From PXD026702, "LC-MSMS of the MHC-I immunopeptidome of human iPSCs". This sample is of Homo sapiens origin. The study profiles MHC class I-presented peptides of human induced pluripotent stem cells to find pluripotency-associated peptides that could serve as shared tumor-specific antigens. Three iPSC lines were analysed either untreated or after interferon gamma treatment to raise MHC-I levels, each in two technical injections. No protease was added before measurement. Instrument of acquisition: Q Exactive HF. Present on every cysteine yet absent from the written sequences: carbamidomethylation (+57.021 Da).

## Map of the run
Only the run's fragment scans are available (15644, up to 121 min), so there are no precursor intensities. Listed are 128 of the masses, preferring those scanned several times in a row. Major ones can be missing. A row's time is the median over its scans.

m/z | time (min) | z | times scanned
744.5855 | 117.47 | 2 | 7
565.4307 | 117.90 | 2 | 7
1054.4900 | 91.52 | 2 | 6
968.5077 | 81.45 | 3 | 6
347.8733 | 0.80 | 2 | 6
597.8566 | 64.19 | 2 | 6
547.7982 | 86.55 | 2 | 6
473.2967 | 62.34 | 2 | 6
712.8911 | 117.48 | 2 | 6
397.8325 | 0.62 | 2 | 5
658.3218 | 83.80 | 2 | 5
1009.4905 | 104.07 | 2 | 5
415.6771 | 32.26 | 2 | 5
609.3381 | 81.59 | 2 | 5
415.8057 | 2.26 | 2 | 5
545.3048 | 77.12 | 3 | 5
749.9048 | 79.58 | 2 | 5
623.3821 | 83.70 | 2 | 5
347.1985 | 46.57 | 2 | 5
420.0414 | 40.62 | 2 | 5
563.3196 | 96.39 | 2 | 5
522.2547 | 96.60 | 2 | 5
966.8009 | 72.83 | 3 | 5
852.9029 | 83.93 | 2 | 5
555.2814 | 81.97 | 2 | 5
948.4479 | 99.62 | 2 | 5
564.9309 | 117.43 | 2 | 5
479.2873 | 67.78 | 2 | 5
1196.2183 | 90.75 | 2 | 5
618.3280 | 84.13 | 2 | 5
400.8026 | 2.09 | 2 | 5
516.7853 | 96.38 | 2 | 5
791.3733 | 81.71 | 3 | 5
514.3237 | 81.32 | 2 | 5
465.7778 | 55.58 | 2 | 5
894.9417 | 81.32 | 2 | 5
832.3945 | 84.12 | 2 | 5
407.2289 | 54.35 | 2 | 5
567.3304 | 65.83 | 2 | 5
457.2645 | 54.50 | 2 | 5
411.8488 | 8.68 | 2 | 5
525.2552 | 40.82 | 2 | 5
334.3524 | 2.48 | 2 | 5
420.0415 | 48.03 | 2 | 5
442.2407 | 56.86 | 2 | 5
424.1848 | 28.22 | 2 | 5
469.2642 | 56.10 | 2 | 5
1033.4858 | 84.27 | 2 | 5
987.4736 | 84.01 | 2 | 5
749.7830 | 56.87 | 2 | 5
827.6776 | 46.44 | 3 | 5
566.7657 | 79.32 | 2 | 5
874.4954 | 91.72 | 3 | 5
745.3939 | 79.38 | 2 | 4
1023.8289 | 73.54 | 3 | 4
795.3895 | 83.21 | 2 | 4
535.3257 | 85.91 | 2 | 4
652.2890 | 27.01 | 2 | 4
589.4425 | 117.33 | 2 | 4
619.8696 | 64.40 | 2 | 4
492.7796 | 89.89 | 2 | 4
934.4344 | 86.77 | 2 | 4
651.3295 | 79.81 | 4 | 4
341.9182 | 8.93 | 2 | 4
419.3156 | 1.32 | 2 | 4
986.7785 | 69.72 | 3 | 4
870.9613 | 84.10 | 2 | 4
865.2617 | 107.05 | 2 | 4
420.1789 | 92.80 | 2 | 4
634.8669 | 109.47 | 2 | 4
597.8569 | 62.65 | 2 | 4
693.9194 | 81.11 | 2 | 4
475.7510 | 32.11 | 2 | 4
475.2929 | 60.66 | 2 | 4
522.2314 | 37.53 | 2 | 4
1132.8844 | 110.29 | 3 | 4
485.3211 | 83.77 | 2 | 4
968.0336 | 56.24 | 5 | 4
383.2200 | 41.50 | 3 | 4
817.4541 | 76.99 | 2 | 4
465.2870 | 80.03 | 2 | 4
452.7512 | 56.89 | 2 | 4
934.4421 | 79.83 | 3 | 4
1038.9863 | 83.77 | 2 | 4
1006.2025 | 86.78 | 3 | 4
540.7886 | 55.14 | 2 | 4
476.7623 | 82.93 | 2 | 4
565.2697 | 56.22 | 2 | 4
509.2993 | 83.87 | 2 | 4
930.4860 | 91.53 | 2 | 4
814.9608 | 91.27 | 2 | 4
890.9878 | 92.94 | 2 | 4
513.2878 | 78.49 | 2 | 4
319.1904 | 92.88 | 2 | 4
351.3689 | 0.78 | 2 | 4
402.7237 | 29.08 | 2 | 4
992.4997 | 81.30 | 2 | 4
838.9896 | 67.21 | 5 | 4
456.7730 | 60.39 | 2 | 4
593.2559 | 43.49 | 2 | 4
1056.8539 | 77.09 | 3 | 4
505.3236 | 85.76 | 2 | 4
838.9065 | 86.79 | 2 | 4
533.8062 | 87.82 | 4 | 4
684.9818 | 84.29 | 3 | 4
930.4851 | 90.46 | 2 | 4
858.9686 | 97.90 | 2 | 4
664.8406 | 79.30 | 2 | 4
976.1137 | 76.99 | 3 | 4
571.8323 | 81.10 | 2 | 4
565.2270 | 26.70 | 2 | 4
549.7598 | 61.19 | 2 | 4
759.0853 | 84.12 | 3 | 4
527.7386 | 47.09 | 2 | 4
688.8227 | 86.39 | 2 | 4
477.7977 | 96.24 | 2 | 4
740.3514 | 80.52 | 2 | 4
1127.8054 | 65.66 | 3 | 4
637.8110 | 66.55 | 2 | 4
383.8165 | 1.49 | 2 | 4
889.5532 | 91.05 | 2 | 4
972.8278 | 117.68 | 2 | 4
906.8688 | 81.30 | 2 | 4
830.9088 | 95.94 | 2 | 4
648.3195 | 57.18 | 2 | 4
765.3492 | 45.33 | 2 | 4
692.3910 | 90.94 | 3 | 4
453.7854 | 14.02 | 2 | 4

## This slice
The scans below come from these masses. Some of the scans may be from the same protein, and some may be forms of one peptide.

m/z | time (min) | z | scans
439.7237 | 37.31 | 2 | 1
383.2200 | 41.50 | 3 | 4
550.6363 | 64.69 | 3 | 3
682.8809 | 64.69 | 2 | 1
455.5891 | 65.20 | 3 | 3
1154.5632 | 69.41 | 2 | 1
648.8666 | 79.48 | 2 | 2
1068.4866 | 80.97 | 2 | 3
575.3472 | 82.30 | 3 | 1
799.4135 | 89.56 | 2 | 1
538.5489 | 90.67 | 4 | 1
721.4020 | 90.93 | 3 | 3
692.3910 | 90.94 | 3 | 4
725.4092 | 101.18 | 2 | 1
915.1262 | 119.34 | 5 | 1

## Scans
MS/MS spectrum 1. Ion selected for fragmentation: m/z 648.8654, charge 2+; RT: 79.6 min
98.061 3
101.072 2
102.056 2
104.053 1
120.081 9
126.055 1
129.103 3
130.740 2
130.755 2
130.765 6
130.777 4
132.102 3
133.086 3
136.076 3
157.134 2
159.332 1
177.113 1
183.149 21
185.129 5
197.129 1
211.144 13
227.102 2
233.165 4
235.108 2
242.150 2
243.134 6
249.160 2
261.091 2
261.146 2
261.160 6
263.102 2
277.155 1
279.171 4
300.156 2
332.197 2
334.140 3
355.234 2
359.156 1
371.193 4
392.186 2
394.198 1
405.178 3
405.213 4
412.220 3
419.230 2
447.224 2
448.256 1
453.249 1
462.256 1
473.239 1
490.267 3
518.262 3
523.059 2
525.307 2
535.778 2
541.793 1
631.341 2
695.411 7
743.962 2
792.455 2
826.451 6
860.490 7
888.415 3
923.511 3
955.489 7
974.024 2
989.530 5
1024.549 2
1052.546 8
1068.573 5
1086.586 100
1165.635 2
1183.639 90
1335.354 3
Identified fragments: 132.102 = y1, 261.146 = y2, 392.186 = y3, 860.490 = y8, 989.530 = y9, 1086.586 = y10, 1183.639 = y11, 211.144 = b2, 792.455 = b8, 1165.635 = b11, 243.134 = y2-18, 1068.573 = y10-18, 419.230 = b4-18, 183.149 = a2, 227.102 = PE internal, 261.091 = ME internal, 412.220 = PEGK internal, 525.307 = PEGKL internal, 102.056 = imm E, 104.053 = imm M
Match: LPPEGKLGIMEL
Match probability: 0.95
Other contenders: nothing close

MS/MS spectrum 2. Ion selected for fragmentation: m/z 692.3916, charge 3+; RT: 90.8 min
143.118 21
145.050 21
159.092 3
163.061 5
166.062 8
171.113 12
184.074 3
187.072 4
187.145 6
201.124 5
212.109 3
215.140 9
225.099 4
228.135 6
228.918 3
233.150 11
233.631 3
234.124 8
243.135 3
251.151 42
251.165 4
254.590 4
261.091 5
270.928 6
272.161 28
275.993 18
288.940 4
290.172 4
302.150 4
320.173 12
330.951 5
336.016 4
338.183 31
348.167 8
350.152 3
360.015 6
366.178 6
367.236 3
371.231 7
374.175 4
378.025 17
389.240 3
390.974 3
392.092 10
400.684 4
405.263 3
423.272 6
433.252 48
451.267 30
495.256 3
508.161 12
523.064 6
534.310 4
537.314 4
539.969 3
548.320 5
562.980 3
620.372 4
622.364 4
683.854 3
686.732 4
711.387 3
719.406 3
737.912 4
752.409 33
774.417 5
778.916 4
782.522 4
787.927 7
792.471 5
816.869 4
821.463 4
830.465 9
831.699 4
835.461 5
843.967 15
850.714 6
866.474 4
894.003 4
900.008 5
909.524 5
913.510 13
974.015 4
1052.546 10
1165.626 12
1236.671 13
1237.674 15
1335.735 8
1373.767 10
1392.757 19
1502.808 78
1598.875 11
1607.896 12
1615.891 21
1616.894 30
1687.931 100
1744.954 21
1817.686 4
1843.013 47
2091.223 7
Identified fragments: 233.150 = y2, 290.172 = y3, 389.240 = y4, 251.151 = b2, 338.183 = b3, 451.267 = b4, 548.320 = b5, 774.417 = b7, 1373.767 = b13, 1502.808 = b14, 1615.891 = b15, 843.967 = b16(2+), 1843.013 = b18, 215.140 = y2-18, 272.161 = y3-18, 371.231 = y4-18, 320.173 = b3-18, 433.252 = b4-18, 1598.875 = b15-17, 835.461 = b16-17(2+), 423.272 = a4, 143.118 = LG-28 internal, 171.113 = LG internal, 187.072 = EG internal, 201.124 = SL internal, 225.099 = HS internal, 228.135 = AVG internal, 243.135 = EL internal, 261.091 = ME internal, 374.175 = IME internal, 1616.894 = b15+i
Match: IHSLPPEGKLGIMELAVGLT
Match probability: 0.99
Other contenders: nothing close

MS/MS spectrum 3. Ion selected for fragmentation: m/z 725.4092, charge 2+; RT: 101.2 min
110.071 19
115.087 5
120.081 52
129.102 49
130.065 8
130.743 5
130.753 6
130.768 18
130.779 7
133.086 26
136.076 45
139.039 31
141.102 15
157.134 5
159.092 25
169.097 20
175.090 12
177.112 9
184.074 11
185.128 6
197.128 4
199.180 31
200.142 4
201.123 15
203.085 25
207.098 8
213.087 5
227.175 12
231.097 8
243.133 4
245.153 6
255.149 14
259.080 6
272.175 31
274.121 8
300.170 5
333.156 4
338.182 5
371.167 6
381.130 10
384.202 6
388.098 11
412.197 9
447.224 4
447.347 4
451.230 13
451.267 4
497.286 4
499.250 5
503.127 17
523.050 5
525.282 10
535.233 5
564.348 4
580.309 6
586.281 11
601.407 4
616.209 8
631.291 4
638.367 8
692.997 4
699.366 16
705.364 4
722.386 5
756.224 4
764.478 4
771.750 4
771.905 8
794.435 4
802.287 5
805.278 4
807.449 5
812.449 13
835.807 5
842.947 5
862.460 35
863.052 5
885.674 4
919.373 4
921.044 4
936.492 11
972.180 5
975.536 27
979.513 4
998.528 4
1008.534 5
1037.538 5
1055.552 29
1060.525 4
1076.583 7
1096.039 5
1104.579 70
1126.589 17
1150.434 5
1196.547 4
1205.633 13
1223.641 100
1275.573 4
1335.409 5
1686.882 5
Identified fragments: 499.250 = y4, 586.281 = y5, 699.366 = y6, 812.449 = y7, 998.528 = y8, 1055.552 = y9, 1126.589 = y10, 1223.641 = y11, 227.175 = b2, 638.367 = b6, 231.097 = y2-18, 794.435 = y7-18, 1037.538 = y9-18, 1205.633 = y11-18, 199.180 = a2, 338.182 = LSH internal, 412.197 = PAGW internal, 451.267 = ILSH internal, 525.282 = PAGWI internal, 110.071 = imm H, 159.092 = imm W
Match: LLPAGWILSHLET
Match probability: 0.99
Other contenders: nothing close

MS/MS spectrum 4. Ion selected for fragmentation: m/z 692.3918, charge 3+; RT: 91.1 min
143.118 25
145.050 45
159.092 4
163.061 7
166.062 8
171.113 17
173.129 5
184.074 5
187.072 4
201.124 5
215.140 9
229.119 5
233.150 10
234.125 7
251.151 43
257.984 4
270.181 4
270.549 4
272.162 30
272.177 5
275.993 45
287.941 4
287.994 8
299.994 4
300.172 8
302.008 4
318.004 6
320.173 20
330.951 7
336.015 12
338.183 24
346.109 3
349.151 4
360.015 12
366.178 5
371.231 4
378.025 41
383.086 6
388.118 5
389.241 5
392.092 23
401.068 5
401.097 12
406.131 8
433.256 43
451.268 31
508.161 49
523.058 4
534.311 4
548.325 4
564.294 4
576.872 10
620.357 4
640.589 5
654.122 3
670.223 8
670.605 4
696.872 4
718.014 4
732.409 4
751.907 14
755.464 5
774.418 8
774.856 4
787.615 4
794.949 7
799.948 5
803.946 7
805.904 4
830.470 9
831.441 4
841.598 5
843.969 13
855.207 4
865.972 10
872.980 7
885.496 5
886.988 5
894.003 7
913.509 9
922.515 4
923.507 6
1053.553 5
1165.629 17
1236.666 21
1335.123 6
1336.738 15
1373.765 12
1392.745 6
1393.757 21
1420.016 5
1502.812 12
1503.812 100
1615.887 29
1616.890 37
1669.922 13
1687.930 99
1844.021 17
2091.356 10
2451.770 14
Same precursor as scan 2 and at about the same time. The peaks in common include that scan's b5, b7, b13, b14, b15, b16(2+), y2 and y4.
Identified fragments: 233.150 = y2, 389.241 = y4, 251.151 = b2, 338.183 = b3, 451.268 = b4, 548.325 = b5, 774.418 = b7, 831.441 = b8, 1373.765 = b13, 1502.812 = b14, 751.907 = b14(2+), 1615.887 = b15, 843.969 = b16(2+), 215.140 = y2-18, 272.162 = y3-18, 371.231 = y4-18, 803.946 = y16-18(2+), 320.173 = b3-18, 433.256 = b4-18, 913.509 = b18-17(2+), 270.181 = VGL internal, 1616.890 = b15+i
Match: IHSLPPEGKLGIMELAVGLT
Match probability: 0.99
Other contenders: nothing close

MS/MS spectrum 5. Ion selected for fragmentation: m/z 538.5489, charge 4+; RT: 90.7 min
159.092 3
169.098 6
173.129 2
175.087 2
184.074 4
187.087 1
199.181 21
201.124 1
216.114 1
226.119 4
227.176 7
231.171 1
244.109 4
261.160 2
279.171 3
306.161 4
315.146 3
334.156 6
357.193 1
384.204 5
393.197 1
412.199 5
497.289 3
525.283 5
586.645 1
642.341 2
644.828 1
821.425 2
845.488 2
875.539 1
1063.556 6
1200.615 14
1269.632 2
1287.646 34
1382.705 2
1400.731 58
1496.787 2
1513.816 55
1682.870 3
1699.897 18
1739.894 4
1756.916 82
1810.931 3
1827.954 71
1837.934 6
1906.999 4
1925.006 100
Compared with scan 3, the neutral mass is about 701.36 Da heavier. Shared peaks include that scan's b2. Shifted by that mass: scan 3's y4 to 1200.615 (y9 here), y5 to 1287.646 (y10 here), y6 to 1400.731 (y11 here), y7 to 1513.816 (y12 here), y8 to 1699.897 (y13 here).
Identified fragments: 821.425 = y6, 1063.556 = y8, 1200.615 = y9, 1287.646 = y10, 1400.731 = y11, 1513.816 = y12, 1699.897 = y13, 1756.916 = y14, 1827.954 = y15, 1925.006 = y16, 642.341 = y16(3+), 227.176 = b2, 1269.632 = y10-18, 1496.787 = y12-17, 1682.870 = y13-17, 1739.894 = y14-17, 1810.931 = y15-17, 1906.999 = y16-18, 199.181 = a2, 169.098 = PA internal, 173.129 = LS-28 internal, 201.124 = LS internal, 216.114 = GW-28 internal, 226.119 = PAG internal, 244.109 = GW internal, 315.146 = AGW internal, 357.193 = GWI internal, 412.199 = PAGW internal, 525.283 = PAGWI internal, 159.092 = imm W
Match: LLPAGWILSHLETYRRPE
Match probability: 0.99
Other contenders: nothing close

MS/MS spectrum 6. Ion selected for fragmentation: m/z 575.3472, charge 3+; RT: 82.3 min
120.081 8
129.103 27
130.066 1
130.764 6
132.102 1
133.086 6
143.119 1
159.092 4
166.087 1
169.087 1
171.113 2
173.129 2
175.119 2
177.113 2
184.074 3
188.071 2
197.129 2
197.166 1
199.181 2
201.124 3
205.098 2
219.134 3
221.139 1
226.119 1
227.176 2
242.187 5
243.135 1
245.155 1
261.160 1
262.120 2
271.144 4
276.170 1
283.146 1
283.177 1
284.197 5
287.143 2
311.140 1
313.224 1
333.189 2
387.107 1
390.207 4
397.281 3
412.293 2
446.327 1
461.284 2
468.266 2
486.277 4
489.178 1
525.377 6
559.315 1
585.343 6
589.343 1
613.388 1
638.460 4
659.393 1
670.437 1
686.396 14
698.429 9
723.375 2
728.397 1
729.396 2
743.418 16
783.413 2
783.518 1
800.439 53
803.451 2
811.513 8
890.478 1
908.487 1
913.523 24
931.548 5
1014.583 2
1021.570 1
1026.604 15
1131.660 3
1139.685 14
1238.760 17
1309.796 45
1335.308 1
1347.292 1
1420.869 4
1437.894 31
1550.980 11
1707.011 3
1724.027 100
Identified fragments: 175.119 = y1, 276.170 = y2, 333.189 = y3, 461.284 = y4, 589.343 = y5, 686.396 = y6, 743.418 = y7, 800.439 = y8, 913.523 = y9, 1026.604 = y10, 1139.685 = y11, 1238.760 = y12, 1309.796 = y13, 1437.894 = y14, 1550.980 = y15, 287.143 = b2, 486.277 = b4, 585.343 = b5, 698.429 = b6, 811.513 = b7, 783.413 = y8-17, 1420.869 = y14-17, 468.266 = b4-18, 670.437 = a6, 783.518 = a7, 1724.027 = prec, 143.119 = AV-28 internal, 171.113 = AV internal, 199.181 = IL-28 internal, 226.119 = PQ internal, 227.176 = IL internal, 242.187 = LK internal, 284.197 = AVI internal, 313.224 = LKA internal, 397.281 = AVIL internal, 412.293 = LKAV internal
Match: [Acetyl]-MLKAVILIGGPQKGTR
Match probability: 0.99
Other contenders: nothing close

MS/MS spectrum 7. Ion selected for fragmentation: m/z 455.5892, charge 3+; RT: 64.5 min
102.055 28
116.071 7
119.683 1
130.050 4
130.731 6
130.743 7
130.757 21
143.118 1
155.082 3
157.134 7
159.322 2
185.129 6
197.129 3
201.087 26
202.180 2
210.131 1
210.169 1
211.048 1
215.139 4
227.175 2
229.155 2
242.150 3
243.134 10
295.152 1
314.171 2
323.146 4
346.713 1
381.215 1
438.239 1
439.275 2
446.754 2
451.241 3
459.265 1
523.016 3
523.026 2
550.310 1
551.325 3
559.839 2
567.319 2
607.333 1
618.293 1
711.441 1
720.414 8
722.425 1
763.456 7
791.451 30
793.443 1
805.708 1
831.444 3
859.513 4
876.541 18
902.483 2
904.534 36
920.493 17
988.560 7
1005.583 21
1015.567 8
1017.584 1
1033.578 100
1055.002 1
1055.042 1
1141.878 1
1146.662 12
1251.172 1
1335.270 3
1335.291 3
Identified fragments: 323.146 = b4, 451.241 = b5, 550.310 = b6, 607.333 = b7, 720.414 = b8, 791.451 = b9, 904.534 = b10, 1033.578 = b11, 1146.662 = b12, 201.087 = y2-18, 314.171 = y3-18, 1015.567 = b11-18, 295.152 = a4, 763.456 = a9, 876.541 = a10, 1005.583 = a11, 157.134 = LA-28 internal, 185.129 = LA internal, 215.139 = LE-28 internal, 242.150 = GLA internal, 243.134 = LE internal, 102.055 = imm E
Match: AGGHKVGLALELEA
Match probability: 0.99
Other contenders: nothing close

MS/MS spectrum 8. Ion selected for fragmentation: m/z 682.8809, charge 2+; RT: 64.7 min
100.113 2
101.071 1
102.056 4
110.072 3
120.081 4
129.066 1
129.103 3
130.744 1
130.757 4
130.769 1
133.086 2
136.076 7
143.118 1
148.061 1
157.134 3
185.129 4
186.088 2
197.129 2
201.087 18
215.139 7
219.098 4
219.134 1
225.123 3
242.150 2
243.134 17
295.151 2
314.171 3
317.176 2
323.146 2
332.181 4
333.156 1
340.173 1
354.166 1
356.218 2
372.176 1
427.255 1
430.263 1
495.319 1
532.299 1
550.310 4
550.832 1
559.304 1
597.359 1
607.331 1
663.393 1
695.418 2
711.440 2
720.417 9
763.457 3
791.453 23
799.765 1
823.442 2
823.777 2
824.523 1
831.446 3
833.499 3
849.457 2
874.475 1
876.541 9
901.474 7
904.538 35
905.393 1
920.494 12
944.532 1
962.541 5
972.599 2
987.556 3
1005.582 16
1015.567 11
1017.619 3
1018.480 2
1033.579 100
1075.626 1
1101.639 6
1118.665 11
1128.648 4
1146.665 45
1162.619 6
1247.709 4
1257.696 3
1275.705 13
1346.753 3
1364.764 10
Same neutral mass as scan 7, in a different charge state and at about the same time. Shared peaks include that scan's b4, b6, b7, b8, b9, b10, b11 and b12.
Identified fragments: 219.098 = y2, 332.181 = y3, 129.066 = b2, 186.088 = b3, 323.146 = b4, 550.310 = b6, 607.331 = b7, 720.417 = b8, 791.453 = b9, 904.538 = b10, 1033.579 = b11, 1146.665 = b12, 1275.705 = b13, 201.087 = y2-18, 314.171 = y3-18, 532.299 = b6-18, 1015.567 = b11-18, 1128.648 = b12-18, 1257.696 = b13-18, 101.071 = a2, 295.151 = a4, 763.457 = a9, 876.541 = a10, 1005.582 = a11, 1118.665 = a12, 1247.709 = a13, 157.134 = LA-28 internal, 185.129 = LA internal, 215.139 = LE-28 internal, 225.123 = LE-18 internal, 242.150 = GLA internal, 243.134 = LE internal, 354.166 = ELE-18 internal, 356.218 = LEL internal, 372.176 = ELE internal, 427.255 = LALE internal, 102.056 = imm E, 110.072 = imm H
Match: AGGHKVGLALELEA
Match probability: 0.99
Other contenders: nothing close

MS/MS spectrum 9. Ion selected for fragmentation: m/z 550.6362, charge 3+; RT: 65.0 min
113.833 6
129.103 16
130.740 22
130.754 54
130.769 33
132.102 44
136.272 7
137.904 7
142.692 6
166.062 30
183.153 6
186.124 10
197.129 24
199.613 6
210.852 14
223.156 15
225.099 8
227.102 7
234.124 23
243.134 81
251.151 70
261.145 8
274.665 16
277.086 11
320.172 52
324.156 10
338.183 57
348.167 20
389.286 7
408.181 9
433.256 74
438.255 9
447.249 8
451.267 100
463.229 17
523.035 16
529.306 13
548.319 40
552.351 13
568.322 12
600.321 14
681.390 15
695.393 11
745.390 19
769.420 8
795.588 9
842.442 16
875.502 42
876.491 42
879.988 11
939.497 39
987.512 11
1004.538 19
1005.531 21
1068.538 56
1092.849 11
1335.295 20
Compared with scan 2, the neutral mass is about 425.27 Da lighter. Recurring here: scan 2's b2, b3, b4 and b5.
Identified fragments: 132.102 = y1, 261.145 = y2, 408.181 = y3, 876.491 = y8, 1005.531 = y9, 600.321 = y11(2+), 251.151 = b2, 338.183 = b3, 451.267 = b4, 548.319 = b5, 274.665 = b5(2+), 243.134 = y2-18, 987.512 = y9-18, 568.322 = y11-64(2+), 320.172 = b3-18, 433.256 = b4-18, 223.156 = a2, 529.306 = prec-64(3+), 186.124 = GK internal, 225.099 = HS internal, 227.102 = PE internal, 277.086 = M[Oxidation]E internal, 324.156 = PPE internal
Match: IHSLPPEGKLGIM[Oxidation]EL
Match probability: 0.99
Other contenders: nothing close

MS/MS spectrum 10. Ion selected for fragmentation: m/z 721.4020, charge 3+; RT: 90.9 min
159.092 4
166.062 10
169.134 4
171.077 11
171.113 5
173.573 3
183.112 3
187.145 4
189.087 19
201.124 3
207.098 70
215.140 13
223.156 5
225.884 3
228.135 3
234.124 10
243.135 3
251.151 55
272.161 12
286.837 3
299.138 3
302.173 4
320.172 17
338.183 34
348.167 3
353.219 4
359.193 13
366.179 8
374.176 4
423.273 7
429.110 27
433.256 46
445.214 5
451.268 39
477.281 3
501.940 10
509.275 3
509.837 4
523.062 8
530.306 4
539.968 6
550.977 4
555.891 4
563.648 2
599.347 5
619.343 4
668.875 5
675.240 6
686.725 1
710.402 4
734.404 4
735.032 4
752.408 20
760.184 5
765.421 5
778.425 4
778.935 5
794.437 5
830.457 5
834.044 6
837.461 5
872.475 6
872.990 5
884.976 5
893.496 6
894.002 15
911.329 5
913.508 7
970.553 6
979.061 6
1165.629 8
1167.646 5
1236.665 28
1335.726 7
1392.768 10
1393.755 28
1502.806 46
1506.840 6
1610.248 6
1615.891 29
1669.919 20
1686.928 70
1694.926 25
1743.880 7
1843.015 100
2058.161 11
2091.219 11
Compared with scan 4, this peptide measures about 87.03 Da heavier. Shared peaks include that scan's b2, b3, b4, b14 and b15.
Identified fragments: 207.098 = y2, 251.151 = b2, 338.183 = b3, 451.268 = b4, 1502.806 = b14, 1615.891 = b15, 1686.928 = b16, 893.496 = b17(2+), 1843.015 = b18, 189.087 = y2-18, 302.173 = y3-18, 359.193 = y4-18, 320.172 = b3-18, 433.256 = b4-18, 530.306 = b5-18, 913.508 = b18-17(2+), 223.156 = a2, 423.273 = a4, 171.113 = LG internal, 183.112 = SL-18 internal, 187.145 = LT-28 internal, 201.124 = SL internal, 215.140 = LT internal, 228.135 = AVG internal, 243.135 = EL internal, 272.161 = GLT internal, 374.176 = IME internal, 445.214 = MELA internal, 509.275 = PPEGK internal
Match: IHSLPPEGKLGIMELAVGLTS
Match probability: 0.90
Other contenders: nothing close

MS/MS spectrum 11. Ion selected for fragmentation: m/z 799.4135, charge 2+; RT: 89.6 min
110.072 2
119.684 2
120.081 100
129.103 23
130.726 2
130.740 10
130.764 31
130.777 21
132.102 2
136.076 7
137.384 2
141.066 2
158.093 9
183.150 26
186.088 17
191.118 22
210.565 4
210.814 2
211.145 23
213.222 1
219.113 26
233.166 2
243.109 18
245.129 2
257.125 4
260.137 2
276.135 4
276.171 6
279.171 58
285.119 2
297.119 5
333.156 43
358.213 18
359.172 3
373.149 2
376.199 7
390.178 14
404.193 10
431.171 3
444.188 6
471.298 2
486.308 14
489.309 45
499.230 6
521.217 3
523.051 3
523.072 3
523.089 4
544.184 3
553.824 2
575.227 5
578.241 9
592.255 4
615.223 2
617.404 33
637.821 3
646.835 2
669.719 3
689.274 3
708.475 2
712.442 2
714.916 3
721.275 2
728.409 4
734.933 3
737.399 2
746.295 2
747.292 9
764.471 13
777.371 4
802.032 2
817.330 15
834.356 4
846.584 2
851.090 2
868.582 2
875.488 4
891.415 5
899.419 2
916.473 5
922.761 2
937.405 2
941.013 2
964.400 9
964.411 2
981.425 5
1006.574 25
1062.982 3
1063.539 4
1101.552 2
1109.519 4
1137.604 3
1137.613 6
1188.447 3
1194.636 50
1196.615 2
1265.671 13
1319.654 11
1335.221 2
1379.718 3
Identified fragments: 132.102 = y1, 279.171 = y2, 489.309 = y4, 617.404 = y5, 764.471 = y6, 1006.574 = y8, 1137.613 = y9, 1194.636 = y10, 1265.671 = y11, 1379.718 = y12, 219.113 = b2, 333.156 = b3, 404.193 = b4, 592.255 = b6, 834.356 = b8, 981.425 = b9, 1109.519 = b10, 1319.654 = b12, 471.298 = y4-18, 444.188 = b5-17, 575.227 = b6-17, 689.274 = b7-17, 817.330 = b8-17, 964.400 = b9-17, 191.118 = a2, 376.199 = a4, 158.093 = AN-28 internal, 183.150 = PI-28 internal, 186.088 = AN internal, 211.145 = PI internal, 243.109 = NQ internal, 257.125 = ANA internal, 276.135 = QF internal, 276.171 = FK internal, 358.213 = PIF internal, 390.178 = NQF internal, 431.171 = GMNQ internal, 486.308 = FKPI internal, 521.217 = MNQF internal, 120.081 = imm F
Match: FANAGMNQFKPIFL
Match probability: 0.99
Other contenders: nothing close

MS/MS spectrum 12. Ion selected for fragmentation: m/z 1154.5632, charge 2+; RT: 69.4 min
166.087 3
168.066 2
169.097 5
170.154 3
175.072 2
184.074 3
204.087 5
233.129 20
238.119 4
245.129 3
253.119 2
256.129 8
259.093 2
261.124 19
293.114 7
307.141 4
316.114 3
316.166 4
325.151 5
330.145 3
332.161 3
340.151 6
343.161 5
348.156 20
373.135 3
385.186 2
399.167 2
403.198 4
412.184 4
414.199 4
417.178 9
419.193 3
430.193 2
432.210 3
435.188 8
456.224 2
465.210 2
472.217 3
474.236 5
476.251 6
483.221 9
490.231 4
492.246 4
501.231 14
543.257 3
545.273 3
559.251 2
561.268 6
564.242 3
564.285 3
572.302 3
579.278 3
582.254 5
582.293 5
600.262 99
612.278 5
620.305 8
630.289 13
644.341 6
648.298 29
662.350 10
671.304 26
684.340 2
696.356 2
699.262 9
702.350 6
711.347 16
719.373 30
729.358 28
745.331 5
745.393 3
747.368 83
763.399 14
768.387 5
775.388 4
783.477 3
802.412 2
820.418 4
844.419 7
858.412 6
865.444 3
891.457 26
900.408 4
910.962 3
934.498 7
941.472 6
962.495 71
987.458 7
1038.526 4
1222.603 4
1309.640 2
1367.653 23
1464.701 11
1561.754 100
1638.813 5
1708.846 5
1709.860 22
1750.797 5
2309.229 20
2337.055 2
Identified fragments: 166.087 = y1, 253.119 = y2, 340.151 = y3, 600.262 = y5, 671.304 = y6, 900.408 = y9, 1367.653 = y14, 1464.701 = y15, 1561.754 = y16, 245.129 = b2, 316.166 = b3, 403.198 = b4, 490.231 = b5, 648.298 = b7, 747.368 = b8, 844.419 = b9, 941.472 = b10, 1038.526 = b11, 1222.603 = b13, 1309.640 = b14, 1708.846 = b19, 582.254 = y5-18, 385.186 = b4-18, 472.217 = b5-18, 559.251 = b6-18, 630.289 = b7-18, 729.358 = b8-18, 620.305 = a7, 719.373 = a8, 169.097 = PA internal, 175.072 = SS internal, 233.129 = PY-28 internal, 238.119 = PAS-18 internal, 256.129 = PAS internal, 261.124 = PY internal, 330.145 = PYS-18 internal, 332.161 = APY internal, 343.161 = PASS internal, 348.156 = PYS internal, 419.193 = APYS internal, 430.193 = PASSS internal, 435.188 = PYSS internal, 476.251 = PPPPS internal, 501.231 = PASSSA internal
Match: FPASSSAVPPPPSSVTGAAPYSSF
Match probability: 0.98
Other contenders: nothing close

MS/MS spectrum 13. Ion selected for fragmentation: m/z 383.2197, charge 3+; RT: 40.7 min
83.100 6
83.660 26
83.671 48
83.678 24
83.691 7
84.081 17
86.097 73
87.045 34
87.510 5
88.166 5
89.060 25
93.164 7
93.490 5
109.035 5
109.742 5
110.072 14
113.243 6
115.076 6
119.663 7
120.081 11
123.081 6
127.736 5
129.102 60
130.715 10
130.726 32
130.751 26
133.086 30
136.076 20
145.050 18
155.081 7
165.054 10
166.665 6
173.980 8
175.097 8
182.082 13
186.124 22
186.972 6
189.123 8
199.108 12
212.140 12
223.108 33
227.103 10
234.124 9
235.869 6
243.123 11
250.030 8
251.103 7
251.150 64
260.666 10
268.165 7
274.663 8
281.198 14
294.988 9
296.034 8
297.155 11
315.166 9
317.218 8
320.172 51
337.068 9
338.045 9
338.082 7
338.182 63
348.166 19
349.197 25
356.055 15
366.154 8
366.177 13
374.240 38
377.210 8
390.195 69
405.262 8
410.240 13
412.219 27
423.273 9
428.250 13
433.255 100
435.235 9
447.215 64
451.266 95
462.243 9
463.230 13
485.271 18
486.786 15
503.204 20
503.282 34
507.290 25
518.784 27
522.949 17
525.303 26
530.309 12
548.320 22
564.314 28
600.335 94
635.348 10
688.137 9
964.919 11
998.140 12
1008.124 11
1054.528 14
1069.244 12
Compared with scan 2, this peptide measures about 927.52 Da lighter. Recurring here: scan 2's b2, b3, b4 and b5.
Identified fragments: 189.123 = y2, 317.218 = y3, 374.240 = y4, 503.282 = y5, 600.335 = y6, 349.197 = y7(2+), 251.150 = b2, 338.182 = b3, 451.266 = b4, 548.320 = b5, 274.663 = b5(2+), 485.271 = y5-18, 320.172 = b3-18, 433.255 = b4-18, 530.309 = b5-18, 423.273 = a4, 297.155 = EGK-18 internal, 315.166 = EGK internal, 412.219 = PEGK internal, 428.250 = EGKL internal, 435.235 = HSLP internal, 525.303 = PEGKL internal, 84.081 = imm K-17, 86.097 = imm L/I, 110.072 = imm H
Match: IHSLPPEGKLG
Match probability: 0.99
Other contenders: nothing close

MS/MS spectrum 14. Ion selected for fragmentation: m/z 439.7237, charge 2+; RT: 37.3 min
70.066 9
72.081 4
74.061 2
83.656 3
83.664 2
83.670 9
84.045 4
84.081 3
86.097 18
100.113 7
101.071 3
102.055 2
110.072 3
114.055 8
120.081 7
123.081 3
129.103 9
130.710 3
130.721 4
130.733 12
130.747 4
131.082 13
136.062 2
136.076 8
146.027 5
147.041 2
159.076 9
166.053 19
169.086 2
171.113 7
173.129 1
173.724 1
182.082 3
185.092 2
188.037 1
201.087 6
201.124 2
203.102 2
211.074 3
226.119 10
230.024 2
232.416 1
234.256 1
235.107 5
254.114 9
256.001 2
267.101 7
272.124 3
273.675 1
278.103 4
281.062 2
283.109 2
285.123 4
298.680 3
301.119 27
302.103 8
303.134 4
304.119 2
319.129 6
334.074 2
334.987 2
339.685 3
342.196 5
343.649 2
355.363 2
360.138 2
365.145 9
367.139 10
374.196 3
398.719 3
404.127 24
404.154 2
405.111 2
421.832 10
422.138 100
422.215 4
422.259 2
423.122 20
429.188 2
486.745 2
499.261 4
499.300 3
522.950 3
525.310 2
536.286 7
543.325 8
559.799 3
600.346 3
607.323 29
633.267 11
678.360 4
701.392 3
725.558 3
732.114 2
Identified fragments: 166.053 = y1, 267.101 = y2, 536.286 = y4, 607.323 = y5, 678.360 = y6, 339.685 = y6(2+), 114.055 = b1, 201.087 = b2, 272.124 = b3, 499.261 = b5, 102.055 = y1-64, 203.102 = y2-64, 543.325 = y5-64, 701.392 = y7-64, 374.196 = y7-18(2+), 254.114 = b3-18, 74.061 = imm T, 86.097 = imm L/I
Match: [Acetyl]-ASAARLTM[Oxidation]
Match probability: 0.99
Other contenders: nothing close

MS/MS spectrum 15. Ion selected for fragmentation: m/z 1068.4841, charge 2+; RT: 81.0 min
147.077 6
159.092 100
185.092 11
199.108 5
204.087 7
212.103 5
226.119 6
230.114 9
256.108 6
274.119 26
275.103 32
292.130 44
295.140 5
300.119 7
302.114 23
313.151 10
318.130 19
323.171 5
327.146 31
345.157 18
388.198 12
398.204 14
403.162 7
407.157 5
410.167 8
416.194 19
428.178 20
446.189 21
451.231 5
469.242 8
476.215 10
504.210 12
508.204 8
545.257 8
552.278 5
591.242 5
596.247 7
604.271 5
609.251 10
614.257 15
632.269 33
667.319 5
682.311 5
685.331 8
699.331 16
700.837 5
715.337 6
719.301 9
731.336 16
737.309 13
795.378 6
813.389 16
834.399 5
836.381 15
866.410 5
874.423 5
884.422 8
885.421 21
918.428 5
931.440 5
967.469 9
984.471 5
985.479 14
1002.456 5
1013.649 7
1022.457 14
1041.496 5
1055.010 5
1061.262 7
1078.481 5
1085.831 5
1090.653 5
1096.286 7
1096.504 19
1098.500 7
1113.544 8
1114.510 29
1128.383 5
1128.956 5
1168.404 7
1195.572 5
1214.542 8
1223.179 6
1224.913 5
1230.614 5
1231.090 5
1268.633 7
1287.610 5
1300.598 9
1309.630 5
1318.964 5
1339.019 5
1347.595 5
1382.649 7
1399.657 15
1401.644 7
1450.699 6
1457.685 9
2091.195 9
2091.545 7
Identified fragments: 292.130 = y2, 407.157 = y3, 508.204 = y4, 609.251 = y5, 737.309 = y7, 836.381 = y8, 1022.457 = y9, 274.119 = b2, 345.157 = b3, 416.194 = b4, 685.331 = b7, 813.389 = b8, 884.422 = b9, 985.479 = b10, 1114.510 = b11, 1300.598 = b12, 1399.657 = b13, 591.242 = y5-18, 719.301 = y7-18, 256.108 = b2-18, 327.146 = b3-18, 667.319 = b7-18, 795.378 = b8-18, 866.410 = b9-18, 967.469 = b10-18, 1096.504 = b11-18, 1382.649 = b13-17, 388.198 = a4, 199.108 = PT internal, 212.103 = SAA-18 internal, 230.114 = SAA internal, 300.119 = TTD-18 internal, 302.114 = DW internal, 318.130 = TTD internal, 398.204 = PTAQ internal, 403.162 = TDW internal, 469.242 = PTAQA internal, 504.210 = TTDW internal, 159.092 = imm W
Match: WSAAPTAQATEWVGATTDWS
Match probability: 0.98
Other contenders: nothing close

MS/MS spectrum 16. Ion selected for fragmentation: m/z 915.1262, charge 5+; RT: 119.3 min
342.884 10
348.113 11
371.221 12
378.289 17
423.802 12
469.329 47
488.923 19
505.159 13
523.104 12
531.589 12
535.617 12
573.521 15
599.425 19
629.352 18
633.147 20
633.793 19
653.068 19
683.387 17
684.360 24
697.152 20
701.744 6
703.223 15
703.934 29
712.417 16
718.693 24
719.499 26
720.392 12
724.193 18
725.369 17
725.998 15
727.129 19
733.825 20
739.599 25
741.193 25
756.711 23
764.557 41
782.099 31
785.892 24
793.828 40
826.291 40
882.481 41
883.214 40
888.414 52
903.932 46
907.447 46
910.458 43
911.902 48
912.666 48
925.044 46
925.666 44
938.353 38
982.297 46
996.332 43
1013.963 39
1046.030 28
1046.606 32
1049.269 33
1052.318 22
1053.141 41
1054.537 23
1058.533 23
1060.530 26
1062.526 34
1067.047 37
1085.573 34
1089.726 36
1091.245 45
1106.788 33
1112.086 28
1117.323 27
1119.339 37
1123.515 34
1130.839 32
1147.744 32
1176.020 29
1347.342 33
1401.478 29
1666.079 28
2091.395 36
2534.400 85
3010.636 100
Identified fragments: nothing assigned
Match: no reliable match

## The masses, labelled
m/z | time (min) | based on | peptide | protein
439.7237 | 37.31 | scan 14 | [Acetyl]-ASAARLTM[Oxidation] | TRIM21
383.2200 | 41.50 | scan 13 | IHSLPPEGKLG | COX8A
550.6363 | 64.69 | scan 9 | IHSLPPEGKLGIM[Oxidation]EL | COX8A
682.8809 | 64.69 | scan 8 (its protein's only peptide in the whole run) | AGGHKVGLALELEA | VDAC2 (rests on one peptide)
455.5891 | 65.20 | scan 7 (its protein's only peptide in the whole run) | AGGHKVGLALELEA | VDAC2 (rests on one peptide)
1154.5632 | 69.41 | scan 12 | FPASSSAVPPPPSSVTGAAPYSSF | IGF2BP1
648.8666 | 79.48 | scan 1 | LPPEGKLGIMEL | COX8A
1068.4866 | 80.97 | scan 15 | WSAAPTAQATEWVGATTDWS | RPSA2 (or a close relative)
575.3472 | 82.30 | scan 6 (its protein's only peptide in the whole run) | [Acetyl]-MLKAVILIGGPQKGTR | GMPPA (rests on one peptide)
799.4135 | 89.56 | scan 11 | FANAGMNQFKPIFL | AARS1
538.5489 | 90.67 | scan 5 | LLPAGWILSHLETYRRPE | COX8A
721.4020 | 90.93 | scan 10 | IHSLPPEGKLGIMELAVGLTS | COX8A
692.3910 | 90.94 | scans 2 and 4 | IHSLPPEGKLGIMELAVGLT | COX8A
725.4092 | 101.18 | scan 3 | LLPAGWILSHLET | COX8A
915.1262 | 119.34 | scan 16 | unknown | -

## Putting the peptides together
- Scans 1, 2, 3, 4, 5, 9, 10 and 13: 7 peptides of Cytochrome c oxidase subunit 8A, mitochondrial (COX8A, P10176). These scans cover residues 26-46 and 52-69 of its 69 residues.